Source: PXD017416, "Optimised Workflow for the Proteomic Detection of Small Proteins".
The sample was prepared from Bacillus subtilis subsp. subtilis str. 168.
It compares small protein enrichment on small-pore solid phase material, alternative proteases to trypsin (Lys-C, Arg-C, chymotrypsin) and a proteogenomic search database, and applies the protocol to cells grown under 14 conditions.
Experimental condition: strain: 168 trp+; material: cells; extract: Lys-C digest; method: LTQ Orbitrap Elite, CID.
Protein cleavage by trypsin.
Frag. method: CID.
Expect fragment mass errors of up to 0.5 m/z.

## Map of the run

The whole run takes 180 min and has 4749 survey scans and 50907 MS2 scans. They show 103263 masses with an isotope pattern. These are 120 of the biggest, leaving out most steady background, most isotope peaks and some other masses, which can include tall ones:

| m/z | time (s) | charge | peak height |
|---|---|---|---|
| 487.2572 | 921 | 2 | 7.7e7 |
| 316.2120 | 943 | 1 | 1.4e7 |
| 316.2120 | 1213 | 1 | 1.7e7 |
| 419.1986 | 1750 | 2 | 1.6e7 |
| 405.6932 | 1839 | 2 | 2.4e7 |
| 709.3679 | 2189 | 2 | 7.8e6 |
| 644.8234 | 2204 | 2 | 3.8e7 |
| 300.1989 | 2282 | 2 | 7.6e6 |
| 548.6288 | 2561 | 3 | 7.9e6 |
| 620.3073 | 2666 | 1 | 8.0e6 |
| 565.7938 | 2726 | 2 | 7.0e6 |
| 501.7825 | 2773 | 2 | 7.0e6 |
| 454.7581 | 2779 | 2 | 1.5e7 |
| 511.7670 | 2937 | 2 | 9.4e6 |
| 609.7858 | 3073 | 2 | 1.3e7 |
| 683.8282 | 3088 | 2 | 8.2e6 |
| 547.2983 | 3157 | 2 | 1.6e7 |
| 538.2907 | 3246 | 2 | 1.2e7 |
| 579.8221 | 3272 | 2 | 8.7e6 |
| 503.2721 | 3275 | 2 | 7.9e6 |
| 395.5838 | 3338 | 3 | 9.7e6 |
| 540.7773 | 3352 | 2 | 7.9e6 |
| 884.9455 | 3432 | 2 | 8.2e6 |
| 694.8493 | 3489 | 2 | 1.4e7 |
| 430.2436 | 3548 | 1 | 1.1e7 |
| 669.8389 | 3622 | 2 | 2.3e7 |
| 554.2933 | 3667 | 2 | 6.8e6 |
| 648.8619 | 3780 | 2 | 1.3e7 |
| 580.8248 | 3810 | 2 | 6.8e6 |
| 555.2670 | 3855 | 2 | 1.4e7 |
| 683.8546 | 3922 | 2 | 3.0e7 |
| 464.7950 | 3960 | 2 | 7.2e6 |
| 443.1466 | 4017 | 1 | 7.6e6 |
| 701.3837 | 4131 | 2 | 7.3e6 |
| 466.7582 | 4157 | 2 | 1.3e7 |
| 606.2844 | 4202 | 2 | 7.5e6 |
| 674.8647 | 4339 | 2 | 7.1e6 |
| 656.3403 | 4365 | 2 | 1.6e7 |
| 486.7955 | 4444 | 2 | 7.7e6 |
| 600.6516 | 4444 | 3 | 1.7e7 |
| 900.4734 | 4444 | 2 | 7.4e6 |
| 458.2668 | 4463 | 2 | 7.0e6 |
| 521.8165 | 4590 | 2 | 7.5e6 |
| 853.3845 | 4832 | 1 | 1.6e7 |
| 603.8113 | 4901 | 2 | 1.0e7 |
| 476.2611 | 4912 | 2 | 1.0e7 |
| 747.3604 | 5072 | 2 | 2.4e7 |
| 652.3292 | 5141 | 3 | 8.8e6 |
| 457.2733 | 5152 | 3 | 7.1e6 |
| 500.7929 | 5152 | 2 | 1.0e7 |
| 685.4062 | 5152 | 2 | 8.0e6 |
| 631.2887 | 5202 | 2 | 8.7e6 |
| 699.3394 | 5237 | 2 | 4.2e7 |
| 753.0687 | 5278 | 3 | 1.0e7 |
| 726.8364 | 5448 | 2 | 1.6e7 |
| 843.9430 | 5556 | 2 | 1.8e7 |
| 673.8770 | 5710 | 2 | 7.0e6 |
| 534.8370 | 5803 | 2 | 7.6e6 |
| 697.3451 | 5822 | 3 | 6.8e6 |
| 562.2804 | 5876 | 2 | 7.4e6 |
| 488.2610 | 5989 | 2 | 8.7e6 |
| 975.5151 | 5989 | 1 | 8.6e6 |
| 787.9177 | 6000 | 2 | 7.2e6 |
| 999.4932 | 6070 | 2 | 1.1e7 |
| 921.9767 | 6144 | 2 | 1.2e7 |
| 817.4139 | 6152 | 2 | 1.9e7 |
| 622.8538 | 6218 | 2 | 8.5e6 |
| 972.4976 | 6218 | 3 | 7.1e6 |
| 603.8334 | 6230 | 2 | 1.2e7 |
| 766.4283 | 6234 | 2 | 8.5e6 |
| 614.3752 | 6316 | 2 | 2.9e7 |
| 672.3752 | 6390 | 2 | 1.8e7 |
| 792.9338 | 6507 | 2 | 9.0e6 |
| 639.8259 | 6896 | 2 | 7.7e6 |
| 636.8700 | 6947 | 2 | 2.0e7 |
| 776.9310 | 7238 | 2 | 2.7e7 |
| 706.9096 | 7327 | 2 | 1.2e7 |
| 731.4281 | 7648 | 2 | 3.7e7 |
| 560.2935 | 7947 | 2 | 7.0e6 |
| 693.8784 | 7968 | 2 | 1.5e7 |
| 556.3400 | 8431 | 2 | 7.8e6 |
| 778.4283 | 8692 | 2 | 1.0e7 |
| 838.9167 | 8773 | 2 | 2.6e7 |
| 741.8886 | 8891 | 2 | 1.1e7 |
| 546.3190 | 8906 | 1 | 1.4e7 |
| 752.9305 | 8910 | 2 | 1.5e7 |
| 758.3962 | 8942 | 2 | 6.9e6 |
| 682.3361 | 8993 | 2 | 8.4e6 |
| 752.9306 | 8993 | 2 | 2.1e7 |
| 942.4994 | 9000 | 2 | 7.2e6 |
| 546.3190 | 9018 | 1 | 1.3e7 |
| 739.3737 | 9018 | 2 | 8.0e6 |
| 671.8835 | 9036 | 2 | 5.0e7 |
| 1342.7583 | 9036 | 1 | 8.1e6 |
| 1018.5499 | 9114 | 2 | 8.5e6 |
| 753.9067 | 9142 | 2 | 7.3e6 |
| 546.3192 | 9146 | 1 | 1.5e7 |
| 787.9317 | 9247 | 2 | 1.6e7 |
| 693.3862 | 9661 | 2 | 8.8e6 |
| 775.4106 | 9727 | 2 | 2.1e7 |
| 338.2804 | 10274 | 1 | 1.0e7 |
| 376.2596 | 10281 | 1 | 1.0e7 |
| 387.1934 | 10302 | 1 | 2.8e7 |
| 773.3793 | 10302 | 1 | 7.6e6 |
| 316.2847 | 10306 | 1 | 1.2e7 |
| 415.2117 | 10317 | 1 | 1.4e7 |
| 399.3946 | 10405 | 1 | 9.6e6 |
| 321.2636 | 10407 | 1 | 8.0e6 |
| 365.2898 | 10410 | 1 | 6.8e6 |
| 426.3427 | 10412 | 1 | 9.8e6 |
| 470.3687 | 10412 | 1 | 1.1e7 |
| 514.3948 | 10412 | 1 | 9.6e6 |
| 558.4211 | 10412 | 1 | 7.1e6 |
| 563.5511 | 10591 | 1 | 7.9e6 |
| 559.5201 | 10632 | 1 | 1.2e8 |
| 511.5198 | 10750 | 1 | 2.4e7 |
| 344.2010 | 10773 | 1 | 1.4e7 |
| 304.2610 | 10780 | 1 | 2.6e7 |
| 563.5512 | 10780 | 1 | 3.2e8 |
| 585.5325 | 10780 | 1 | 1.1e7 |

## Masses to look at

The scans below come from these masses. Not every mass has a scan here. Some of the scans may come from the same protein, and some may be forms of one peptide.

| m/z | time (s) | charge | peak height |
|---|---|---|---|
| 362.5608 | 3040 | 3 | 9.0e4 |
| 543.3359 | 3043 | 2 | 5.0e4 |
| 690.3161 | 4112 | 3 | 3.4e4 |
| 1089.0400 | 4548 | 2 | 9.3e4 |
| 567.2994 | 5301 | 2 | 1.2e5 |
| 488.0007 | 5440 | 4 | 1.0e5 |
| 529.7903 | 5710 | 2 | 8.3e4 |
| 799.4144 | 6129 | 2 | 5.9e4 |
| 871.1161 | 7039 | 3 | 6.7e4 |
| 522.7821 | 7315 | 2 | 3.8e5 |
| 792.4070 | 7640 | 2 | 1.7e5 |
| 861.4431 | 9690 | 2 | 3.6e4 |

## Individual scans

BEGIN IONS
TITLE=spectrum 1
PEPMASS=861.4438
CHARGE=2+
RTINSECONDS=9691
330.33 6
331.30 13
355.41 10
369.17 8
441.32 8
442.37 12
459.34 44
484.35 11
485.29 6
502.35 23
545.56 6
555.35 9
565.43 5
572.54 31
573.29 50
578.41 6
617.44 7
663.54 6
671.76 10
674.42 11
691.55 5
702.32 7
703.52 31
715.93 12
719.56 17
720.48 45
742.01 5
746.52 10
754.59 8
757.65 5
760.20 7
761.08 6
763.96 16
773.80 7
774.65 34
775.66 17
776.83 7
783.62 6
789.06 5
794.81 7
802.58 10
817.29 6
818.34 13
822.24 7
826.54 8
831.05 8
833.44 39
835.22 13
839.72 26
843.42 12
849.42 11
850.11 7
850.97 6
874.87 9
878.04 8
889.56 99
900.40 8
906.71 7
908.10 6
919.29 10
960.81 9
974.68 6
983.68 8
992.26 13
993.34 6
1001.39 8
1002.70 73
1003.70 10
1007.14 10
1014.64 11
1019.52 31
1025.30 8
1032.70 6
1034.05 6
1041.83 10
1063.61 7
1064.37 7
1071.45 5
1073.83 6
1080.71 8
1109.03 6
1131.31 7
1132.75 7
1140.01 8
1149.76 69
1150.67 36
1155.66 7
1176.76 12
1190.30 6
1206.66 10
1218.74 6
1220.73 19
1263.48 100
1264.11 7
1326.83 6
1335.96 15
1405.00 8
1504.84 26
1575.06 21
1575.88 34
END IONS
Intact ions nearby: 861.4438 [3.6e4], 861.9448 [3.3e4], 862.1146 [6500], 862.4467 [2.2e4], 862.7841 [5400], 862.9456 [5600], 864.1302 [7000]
Interpreted peaks:
889.56 → y8
1002.70 → y9
1149.76 → y10
573.29 → b5
720.48 → b6
459.34 → y4
833.44 → b7
1575.88 → b14
774.65 → y7
572.54 → y5
703.52 → y6
1019.52 → b9
1504.84 → b13
502.35 → b4
1220.73 → y11
331.30 → y3
442.37 → y4-NH3
484.35 → b4-H2O
1003.70 → y9 isotope
555.35 → b5-H2O
441.32 → y4-H2O
1132.75 → y10-NH3
702.32 → b6-H2O
Best hit: (+43.01)-ETLDAFIDAMIQIAK
Chance of being right: 90%
From: Probable glycine dehydrogenase (decarboxylating) subunit 2 (gcvPB, P54377)

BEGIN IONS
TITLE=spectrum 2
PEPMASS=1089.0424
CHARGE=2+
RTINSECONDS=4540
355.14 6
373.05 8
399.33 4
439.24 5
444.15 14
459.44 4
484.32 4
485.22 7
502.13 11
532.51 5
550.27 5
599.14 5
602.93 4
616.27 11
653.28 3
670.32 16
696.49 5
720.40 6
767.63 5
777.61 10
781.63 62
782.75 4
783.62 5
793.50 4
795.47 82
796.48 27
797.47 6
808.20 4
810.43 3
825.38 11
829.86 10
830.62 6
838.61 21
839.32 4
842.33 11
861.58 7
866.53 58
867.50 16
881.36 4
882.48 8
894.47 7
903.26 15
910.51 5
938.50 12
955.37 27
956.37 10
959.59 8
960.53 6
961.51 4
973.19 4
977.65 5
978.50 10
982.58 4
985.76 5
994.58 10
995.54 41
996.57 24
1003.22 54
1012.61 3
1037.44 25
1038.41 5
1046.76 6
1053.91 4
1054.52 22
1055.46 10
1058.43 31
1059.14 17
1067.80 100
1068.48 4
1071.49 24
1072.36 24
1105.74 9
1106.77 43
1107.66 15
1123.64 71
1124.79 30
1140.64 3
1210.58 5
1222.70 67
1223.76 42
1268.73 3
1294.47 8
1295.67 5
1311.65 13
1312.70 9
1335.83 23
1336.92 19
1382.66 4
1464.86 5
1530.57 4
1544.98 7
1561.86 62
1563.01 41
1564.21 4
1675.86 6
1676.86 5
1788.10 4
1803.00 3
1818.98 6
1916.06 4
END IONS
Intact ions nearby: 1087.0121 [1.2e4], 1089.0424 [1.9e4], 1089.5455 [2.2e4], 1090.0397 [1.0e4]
Interpreted peaks:
795.47 → y7
1123.64 → y10
1222.70 → y11
1561.86 → y14
781.63 → y14^2
866.53 → y8
1003.22 → y18^2
1223.76 → y11 isotope
995.54 → y9
1563.01 → y14 isotope
1124.79 → y10 isotope
796.48 → y7 isotope
955.37 → b8
1037.44 → b9-NH3
996.57 → y9 isotope
1335.83 → y12
1054.52 → b9
838.61 → y15^2
1336.92 → y12 isotope
867.50 → y8 isotope
903.26 → y16^2
1311.65 → b11
938.50 → b8-NH3
616.27 → b5
502.13 → b4
825.38 → b7-NH3
842.33 → b7
1055.46 → b9 isotope
978.50 → y9-NH3
956.37 → b8 isotope
1312.70 → b11 isotope
1294.47 → b11-NH3
373.05 → b3
485.22 → b4-NH3
1675.86 → y15
1818.98 → b16
355.14 → b3-H2O
1464.86 → y13
977.65 → y9-H2O
1038.41 → b9-NH3 isotope
1676.86 → y15 isotope
599.14 → b5-NH3
484.32 → b4-H2O
1916.06 → y17-H2O
1382.66 → b12
Best hit: (+43.01)-EAEENPELVQEAPHTTIVK
Chance of being right: 65%
From: Probable glycine dehydrogenase (decarboxylating) subunit 2 (gcvPB, P54377), if the peptide is right

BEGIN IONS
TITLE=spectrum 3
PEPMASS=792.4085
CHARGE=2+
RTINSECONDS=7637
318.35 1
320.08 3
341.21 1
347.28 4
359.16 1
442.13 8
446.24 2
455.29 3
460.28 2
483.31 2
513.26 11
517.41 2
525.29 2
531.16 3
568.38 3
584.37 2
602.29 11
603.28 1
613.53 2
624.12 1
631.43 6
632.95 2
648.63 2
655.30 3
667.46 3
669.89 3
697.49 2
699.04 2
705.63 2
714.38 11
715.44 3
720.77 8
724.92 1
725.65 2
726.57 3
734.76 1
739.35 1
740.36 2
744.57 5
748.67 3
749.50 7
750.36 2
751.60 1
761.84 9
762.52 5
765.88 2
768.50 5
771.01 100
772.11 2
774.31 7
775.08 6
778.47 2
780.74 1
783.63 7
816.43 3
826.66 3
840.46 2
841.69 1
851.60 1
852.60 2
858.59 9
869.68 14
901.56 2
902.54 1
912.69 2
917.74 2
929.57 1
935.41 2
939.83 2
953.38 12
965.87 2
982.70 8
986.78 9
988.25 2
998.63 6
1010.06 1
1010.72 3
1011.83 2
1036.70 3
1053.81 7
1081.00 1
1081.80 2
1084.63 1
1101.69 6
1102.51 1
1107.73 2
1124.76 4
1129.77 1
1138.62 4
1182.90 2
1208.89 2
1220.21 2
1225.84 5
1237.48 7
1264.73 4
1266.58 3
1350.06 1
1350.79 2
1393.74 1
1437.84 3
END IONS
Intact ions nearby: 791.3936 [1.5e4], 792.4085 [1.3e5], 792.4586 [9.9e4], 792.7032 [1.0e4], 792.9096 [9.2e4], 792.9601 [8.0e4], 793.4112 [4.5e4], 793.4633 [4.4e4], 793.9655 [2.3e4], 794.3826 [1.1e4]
Interpreted peaks:
953.38 → b8
714.38 → y13^2
986.78 → y10
858.59 → y8
783.63 → precursor-H2O^2
631.43 → y6
1101.69 → y11
744.57 → y7
347.28 → y3
1138.62 → b10
1264.73 → y12
655.30 → b5
455.29 → a3
726.57 → y7-H2O
1437.84 → b13
517.41 → y5
1350.79 → b12
632.95 → y12^2
446.24 → y4
1102.51 → y11 isotope
Best hit: (+43.01)-LYYDGANLNAVLSK
Chance of being right: 90%
From: Probable glycine dehydrogenase (decarboxylating) subunit 2 (gcvPB, P54377)

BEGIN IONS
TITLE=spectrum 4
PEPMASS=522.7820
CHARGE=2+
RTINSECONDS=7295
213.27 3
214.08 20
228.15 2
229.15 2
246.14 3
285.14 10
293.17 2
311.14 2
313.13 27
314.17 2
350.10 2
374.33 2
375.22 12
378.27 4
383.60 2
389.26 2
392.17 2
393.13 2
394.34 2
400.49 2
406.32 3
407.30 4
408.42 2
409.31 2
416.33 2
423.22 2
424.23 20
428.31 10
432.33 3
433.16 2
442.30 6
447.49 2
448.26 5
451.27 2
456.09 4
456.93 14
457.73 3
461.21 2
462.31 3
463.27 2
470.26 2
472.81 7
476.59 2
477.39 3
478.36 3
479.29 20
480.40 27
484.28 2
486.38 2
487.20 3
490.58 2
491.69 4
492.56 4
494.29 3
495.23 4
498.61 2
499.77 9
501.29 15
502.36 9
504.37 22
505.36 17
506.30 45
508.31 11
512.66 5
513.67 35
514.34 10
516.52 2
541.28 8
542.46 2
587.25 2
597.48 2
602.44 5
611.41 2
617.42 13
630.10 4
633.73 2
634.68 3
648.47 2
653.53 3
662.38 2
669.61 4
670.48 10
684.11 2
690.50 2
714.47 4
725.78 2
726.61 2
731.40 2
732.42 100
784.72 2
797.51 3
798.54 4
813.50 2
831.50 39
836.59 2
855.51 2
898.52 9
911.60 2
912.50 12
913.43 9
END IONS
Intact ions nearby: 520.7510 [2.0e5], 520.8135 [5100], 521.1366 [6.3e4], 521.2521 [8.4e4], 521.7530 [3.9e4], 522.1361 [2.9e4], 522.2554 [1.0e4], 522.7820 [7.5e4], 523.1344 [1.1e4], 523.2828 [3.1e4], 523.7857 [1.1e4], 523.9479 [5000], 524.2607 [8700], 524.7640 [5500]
Interpreted peaks:
732.42 → y6
831.50 → y7
513.67 → precursor-H2O^2
313.13 → b3
504.37 → y4
214.08 → b2
617.42 → y5
375.22 → y3
428.31 → b4
670.48 → b6
285.14 → a3
898.52 → b8
541.28 → b5
714.47 → y6-H2O
542.46 → b5 isotope
Best hit: (+43.01)-GLVDLEDLK
Chance of being right: 85%
From: Probable glycine dehydrogenase (decarboxylating) subunit 2 (gcvPB, P54377)

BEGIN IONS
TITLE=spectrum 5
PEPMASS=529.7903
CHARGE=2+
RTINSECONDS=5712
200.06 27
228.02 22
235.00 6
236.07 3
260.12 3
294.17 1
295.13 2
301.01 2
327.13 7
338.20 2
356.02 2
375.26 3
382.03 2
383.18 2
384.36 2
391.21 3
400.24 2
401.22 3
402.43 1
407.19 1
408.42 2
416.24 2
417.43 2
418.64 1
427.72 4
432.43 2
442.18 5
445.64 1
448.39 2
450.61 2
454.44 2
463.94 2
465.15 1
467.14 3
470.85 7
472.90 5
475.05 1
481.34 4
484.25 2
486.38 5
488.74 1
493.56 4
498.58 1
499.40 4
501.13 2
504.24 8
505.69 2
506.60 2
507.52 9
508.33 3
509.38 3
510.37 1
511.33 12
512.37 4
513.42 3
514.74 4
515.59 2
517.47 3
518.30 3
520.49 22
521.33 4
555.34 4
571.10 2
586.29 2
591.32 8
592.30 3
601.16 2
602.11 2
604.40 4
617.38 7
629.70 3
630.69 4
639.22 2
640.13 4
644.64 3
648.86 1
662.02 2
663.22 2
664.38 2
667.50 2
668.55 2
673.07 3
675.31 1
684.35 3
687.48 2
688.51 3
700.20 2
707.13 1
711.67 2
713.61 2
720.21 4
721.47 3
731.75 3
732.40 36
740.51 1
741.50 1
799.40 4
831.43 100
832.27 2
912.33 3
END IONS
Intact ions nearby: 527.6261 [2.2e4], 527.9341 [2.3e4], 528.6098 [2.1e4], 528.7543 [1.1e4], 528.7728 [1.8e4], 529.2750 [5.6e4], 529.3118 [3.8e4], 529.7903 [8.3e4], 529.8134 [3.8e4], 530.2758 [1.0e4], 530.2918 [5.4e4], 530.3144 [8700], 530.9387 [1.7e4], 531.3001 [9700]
Against scan 4, the neutral mass is about 14.02 Da heavier. Recurring here: scan 4's y3, y4, y5, y6 and y7. Moved by the same mass: that scan's b2 to 228.02, b3 to 327.13, b4 to 442.18, b5 to 555.34, b6 to 684.35.
Interpreted peaks:
831.43 → y7
732.40 → y6
200.06 → a2
520.49 → precursor-H2O^2
228.02 → b2
504.24 → y4
617.38 → y5
327.13 → b3
442.18 → b4
799.40 → b7
555.34 → b5
260.12 → y2
375.26 → y3
684.35 → b6
832.27 → y7 isotope
Best hit: (+57.02)-GLVDLEDLK
Chance of being right: 70%
From: Probable glycine dehydrogenase (decarboxylating) subunit 2 (gcvPB, P54377), if the peptide is right

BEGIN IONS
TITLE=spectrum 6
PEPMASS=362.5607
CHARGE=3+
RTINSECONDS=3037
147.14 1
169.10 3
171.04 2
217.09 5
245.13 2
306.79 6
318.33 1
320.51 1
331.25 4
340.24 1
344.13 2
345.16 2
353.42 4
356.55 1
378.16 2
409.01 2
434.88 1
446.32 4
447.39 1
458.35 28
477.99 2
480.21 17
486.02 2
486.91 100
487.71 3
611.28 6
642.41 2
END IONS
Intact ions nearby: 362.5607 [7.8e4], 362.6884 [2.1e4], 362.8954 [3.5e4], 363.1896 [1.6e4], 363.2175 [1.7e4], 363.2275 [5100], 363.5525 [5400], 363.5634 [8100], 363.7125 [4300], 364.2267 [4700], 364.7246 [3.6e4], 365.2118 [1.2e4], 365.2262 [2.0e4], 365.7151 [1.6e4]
Interpreted peaks:
486.91 → y9^2
458.35 → y8^2
446.32 → y4
331.25 → y3
171.04 → b2
409.01 → y7^2
378.16 → b7^2
447.39 → y4 isotope
Best hit: LGVRTLDIAK
Chance of being right: 99%
From: Probable glycine dehydrogenase (decarboxylating) subunit 2 (gcvPB, P54377)

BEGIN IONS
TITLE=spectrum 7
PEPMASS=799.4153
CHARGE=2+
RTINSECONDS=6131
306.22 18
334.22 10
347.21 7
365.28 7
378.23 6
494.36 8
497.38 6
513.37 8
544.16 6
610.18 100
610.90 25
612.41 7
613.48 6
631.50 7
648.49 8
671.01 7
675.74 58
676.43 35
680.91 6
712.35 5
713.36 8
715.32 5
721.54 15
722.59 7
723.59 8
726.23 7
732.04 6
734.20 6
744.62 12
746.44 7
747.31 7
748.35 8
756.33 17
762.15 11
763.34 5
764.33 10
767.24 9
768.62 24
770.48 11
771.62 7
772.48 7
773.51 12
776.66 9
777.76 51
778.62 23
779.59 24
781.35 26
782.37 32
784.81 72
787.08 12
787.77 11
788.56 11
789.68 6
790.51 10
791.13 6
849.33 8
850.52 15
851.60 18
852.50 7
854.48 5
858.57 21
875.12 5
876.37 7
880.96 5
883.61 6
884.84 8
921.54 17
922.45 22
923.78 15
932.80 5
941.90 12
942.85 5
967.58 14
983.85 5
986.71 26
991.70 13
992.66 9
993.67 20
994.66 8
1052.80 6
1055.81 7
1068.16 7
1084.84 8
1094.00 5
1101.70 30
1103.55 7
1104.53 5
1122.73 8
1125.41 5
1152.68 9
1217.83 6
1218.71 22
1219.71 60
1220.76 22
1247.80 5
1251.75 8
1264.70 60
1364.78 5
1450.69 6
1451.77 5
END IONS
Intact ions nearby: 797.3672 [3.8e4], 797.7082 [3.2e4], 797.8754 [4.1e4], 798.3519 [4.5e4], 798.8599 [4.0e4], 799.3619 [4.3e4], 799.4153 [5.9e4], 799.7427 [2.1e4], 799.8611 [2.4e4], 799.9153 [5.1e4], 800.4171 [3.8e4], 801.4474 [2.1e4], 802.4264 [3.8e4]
Compared with scan 3, this peptide measures about 14.01 Da heavier. The peaks in common include that scan's y3, y6, y7, y8, y10, y11 and y12. Shifted by that mass: that scan's b8 to 967.58, b10 to 1152.68, b12 to 1364.78.
Interpreted peaks:
1264.70 → y12
1101.70 → y11
986.71 → y10
858.57 → y8
306.22 → a2
967.58 → b8
744.62 → y7
334.22 → b2
790.51 → precursor-H2O^2
1152.68 → b10
1251.75 → b11
347.21 → y3
612.41 → b4
631.50 → y6
497.38 → b3
712.35 → a6
854.48 → b7
1364.78 → b12
Best hit: (+57.02)-LYYDGANLNAVLSK
Chance of being right: 70%
From: Probable glycine dehydrogenase (decarboxylating) subunit 2 (gcvPB, P54377), if the peptide is right

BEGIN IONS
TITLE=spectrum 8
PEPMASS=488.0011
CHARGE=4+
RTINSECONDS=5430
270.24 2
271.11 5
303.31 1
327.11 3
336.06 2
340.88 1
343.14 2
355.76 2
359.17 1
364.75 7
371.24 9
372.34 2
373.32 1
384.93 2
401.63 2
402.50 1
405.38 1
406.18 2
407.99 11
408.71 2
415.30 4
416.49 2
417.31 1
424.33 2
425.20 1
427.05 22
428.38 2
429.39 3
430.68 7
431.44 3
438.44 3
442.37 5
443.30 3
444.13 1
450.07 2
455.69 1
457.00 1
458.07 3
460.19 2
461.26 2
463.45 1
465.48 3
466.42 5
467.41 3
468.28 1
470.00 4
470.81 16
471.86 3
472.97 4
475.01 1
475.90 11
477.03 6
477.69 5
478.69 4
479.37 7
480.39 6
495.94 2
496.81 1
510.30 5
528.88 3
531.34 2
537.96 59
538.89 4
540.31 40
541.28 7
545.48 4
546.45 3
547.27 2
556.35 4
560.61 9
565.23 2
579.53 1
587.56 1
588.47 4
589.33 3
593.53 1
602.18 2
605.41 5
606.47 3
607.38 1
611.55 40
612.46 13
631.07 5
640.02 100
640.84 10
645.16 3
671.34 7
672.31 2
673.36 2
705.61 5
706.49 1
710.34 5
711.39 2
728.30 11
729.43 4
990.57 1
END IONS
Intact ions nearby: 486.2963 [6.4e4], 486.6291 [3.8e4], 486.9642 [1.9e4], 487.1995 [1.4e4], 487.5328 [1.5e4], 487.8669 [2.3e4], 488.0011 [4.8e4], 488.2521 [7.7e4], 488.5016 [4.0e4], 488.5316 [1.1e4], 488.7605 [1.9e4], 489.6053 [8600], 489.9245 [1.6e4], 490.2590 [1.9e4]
Interpreted peaks:
640.02 → y11^2
537.96 → y9^2
540.31 → b5
611.55 → y10^2
427.05 → y11^3
470.81 → y12^3
407.99 → y10^3
728.30 → b7
560.61 → y15^3
671.34 → b6
541.28 → b5 isotope
710.34 → b7-H2O
271.11 → b2
705.61 → y12^2
729.43 → b7 isotope
672.31 → b6 isotope
711.39 → b7-H2O isotope
Best hit: (+43.01)-ARPGDMGFDVVHLNLHK
Chance of being right: 80%
From: Probable glycine dehydrogenase (decarboxylating) subunit 2 (gcvPB, P54377), if the peptide is right

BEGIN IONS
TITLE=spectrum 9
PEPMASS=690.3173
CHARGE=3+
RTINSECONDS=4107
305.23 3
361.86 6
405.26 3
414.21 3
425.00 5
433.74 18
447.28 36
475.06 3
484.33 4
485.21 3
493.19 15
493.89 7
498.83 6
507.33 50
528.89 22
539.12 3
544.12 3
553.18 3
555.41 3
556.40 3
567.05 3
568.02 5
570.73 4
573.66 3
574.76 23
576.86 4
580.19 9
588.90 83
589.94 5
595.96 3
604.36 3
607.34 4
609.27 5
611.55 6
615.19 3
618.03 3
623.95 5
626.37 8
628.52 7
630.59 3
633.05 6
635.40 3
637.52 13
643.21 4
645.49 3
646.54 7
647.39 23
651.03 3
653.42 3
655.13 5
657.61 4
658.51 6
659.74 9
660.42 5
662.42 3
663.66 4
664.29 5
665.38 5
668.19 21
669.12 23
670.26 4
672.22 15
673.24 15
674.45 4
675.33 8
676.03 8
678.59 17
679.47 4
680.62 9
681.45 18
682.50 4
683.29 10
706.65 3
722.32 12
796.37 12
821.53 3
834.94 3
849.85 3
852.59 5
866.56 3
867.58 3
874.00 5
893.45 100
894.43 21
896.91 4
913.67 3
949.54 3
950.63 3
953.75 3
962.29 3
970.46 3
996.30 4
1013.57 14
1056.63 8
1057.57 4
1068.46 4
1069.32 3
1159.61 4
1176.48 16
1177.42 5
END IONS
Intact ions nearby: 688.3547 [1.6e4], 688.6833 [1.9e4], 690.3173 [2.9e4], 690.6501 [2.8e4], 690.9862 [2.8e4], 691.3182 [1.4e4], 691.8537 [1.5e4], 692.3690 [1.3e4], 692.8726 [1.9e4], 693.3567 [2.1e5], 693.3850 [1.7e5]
Interpreted peaks:
893.45 → y8
588.90 → b10^2
507.33 → b9^2
447.28 → y8^2
528.89 → y9^2
894.43 → y8 isotope
433.74 → b8^2
1176.48 → b10
1013.57 → b9
637.52 → b11^2
796.37 → y7
722.32 → b6 or b13^2
683.29 → y6
1056.63 → y9
609.27 → y5-NH3
1177.42 → b10 isotope
607.34 → b5
1057.57 → y9 isotope
Best hit: (+43.01)-RNHGVDSGFYPLGSC(+57.02)TMK
Chance of being right: 75%
From: Probable glycine dehydrogenase (decarboxylating) subunit 2 (gcvPB, P54377), if the peptide is right

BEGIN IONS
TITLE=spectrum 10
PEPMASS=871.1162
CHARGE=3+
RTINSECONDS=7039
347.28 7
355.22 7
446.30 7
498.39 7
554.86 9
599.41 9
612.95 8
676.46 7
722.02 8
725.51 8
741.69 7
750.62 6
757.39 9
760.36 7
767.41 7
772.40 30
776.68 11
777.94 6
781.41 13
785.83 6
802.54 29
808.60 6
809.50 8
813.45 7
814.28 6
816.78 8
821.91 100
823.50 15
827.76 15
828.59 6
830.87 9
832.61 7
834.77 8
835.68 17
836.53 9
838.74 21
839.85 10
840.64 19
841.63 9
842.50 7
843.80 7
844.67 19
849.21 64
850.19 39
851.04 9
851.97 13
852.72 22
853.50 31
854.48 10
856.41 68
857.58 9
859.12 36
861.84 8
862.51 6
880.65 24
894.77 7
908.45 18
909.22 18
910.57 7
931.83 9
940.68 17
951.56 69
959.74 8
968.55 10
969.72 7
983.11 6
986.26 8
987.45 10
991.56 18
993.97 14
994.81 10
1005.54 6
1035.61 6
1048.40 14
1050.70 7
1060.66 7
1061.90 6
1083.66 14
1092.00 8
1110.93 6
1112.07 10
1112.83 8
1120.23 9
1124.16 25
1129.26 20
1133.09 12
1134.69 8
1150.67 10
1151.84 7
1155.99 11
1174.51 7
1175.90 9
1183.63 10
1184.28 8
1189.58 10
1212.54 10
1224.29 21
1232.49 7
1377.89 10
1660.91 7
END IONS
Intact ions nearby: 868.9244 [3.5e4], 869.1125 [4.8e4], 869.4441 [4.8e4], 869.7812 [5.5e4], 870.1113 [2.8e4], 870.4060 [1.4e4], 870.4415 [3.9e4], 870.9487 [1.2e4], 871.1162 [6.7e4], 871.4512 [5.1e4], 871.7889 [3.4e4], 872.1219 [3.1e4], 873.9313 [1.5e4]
Interpreted peaks:
821.91 → b17-H2O^2
951.56 → y9
772.40 → b16-H2O^2
1124.16 → b23-H2O^2
880.65 → y8
1224.29 → b25-H2O^2
1129.26 → y23^2
823.50 → y7
1083.66 → b22^2
781.41 → b16^2
1133.09 → b23^2
1183.63 → b24^2
968.55 → b20^2
830.87 → b17^2
1120.23 → y23-H2O^2
959.74 → b20-H2O^2
722.02 → b15-H2O^2
1134.69 → b11 or y11-NH3
725.51 → b7
676.46 → y6
1660.91 → b17
355.22 → b3
347.28 → y3
1050.70 → y10
446.30 → y4
Best hit: (+43.01)-VIVPDSAHGTNPASATVAGFETVTVK
Chance of being right: 80%
From: Probable glycine dehydrogenase (decarboxylating) subunit 2 (gcvPB, P54377), if the peptide is right

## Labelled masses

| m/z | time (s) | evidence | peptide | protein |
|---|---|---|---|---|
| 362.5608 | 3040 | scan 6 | LGVRTLDIAK | gcvPB |
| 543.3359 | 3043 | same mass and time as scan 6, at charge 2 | LGVRTLDIAK | gcvPB |
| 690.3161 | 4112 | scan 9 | (+43.01)-RNHGVDSGFYPLGSC(+57.02)TMK (uncertain) | gcvPB, if the peptide is right |
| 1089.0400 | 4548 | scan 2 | (+43.01)-EAEENPELVQEAPHTTIVK (uncertain) | gcvPB, if the peptide is right |
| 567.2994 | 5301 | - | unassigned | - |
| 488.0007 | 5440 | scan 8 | (+43.01)-ARPGDMGFDVVHLNLHK (uncertain) | gcvPB, if the peptide is right |
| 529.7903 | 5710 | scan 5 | (+57.02)-GLVDLEDLK (uncertain) | gcvPB, if the peptide is right |
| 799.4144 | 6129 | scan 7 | (+57.02)-LYYDGANLNAVLSK (uncertain) | gcvPB, if the peptide is right |
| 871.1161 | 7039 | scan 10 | (+43.01)-VIVPDSAHGTNPASATVAGFETVTVK (uncertain) | gcvPB, if the peptide is right |
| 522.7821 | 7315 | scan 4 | (+43.01)-GLVDLEDLK | gcvPB |
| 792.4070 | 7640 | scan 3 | (+43.01)-LYYDGANLNAVLSK | gcvPB |
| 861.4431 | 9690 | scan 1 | (+43.01)-ETLDAFIDAMIQIAK | gcvPB |

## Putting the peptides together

- Scans 1, 3, 4 and 6: 4 peptides of Probable glycine dehydrogenase (decarboxylating) subunit 2 (gcvPB, P54377). These scans cover residues 196-204, 243-256, 393-402 and 435-449 of its 488 residues. Scans 2, 5, 7, 8, 9 and 10 may belong here too.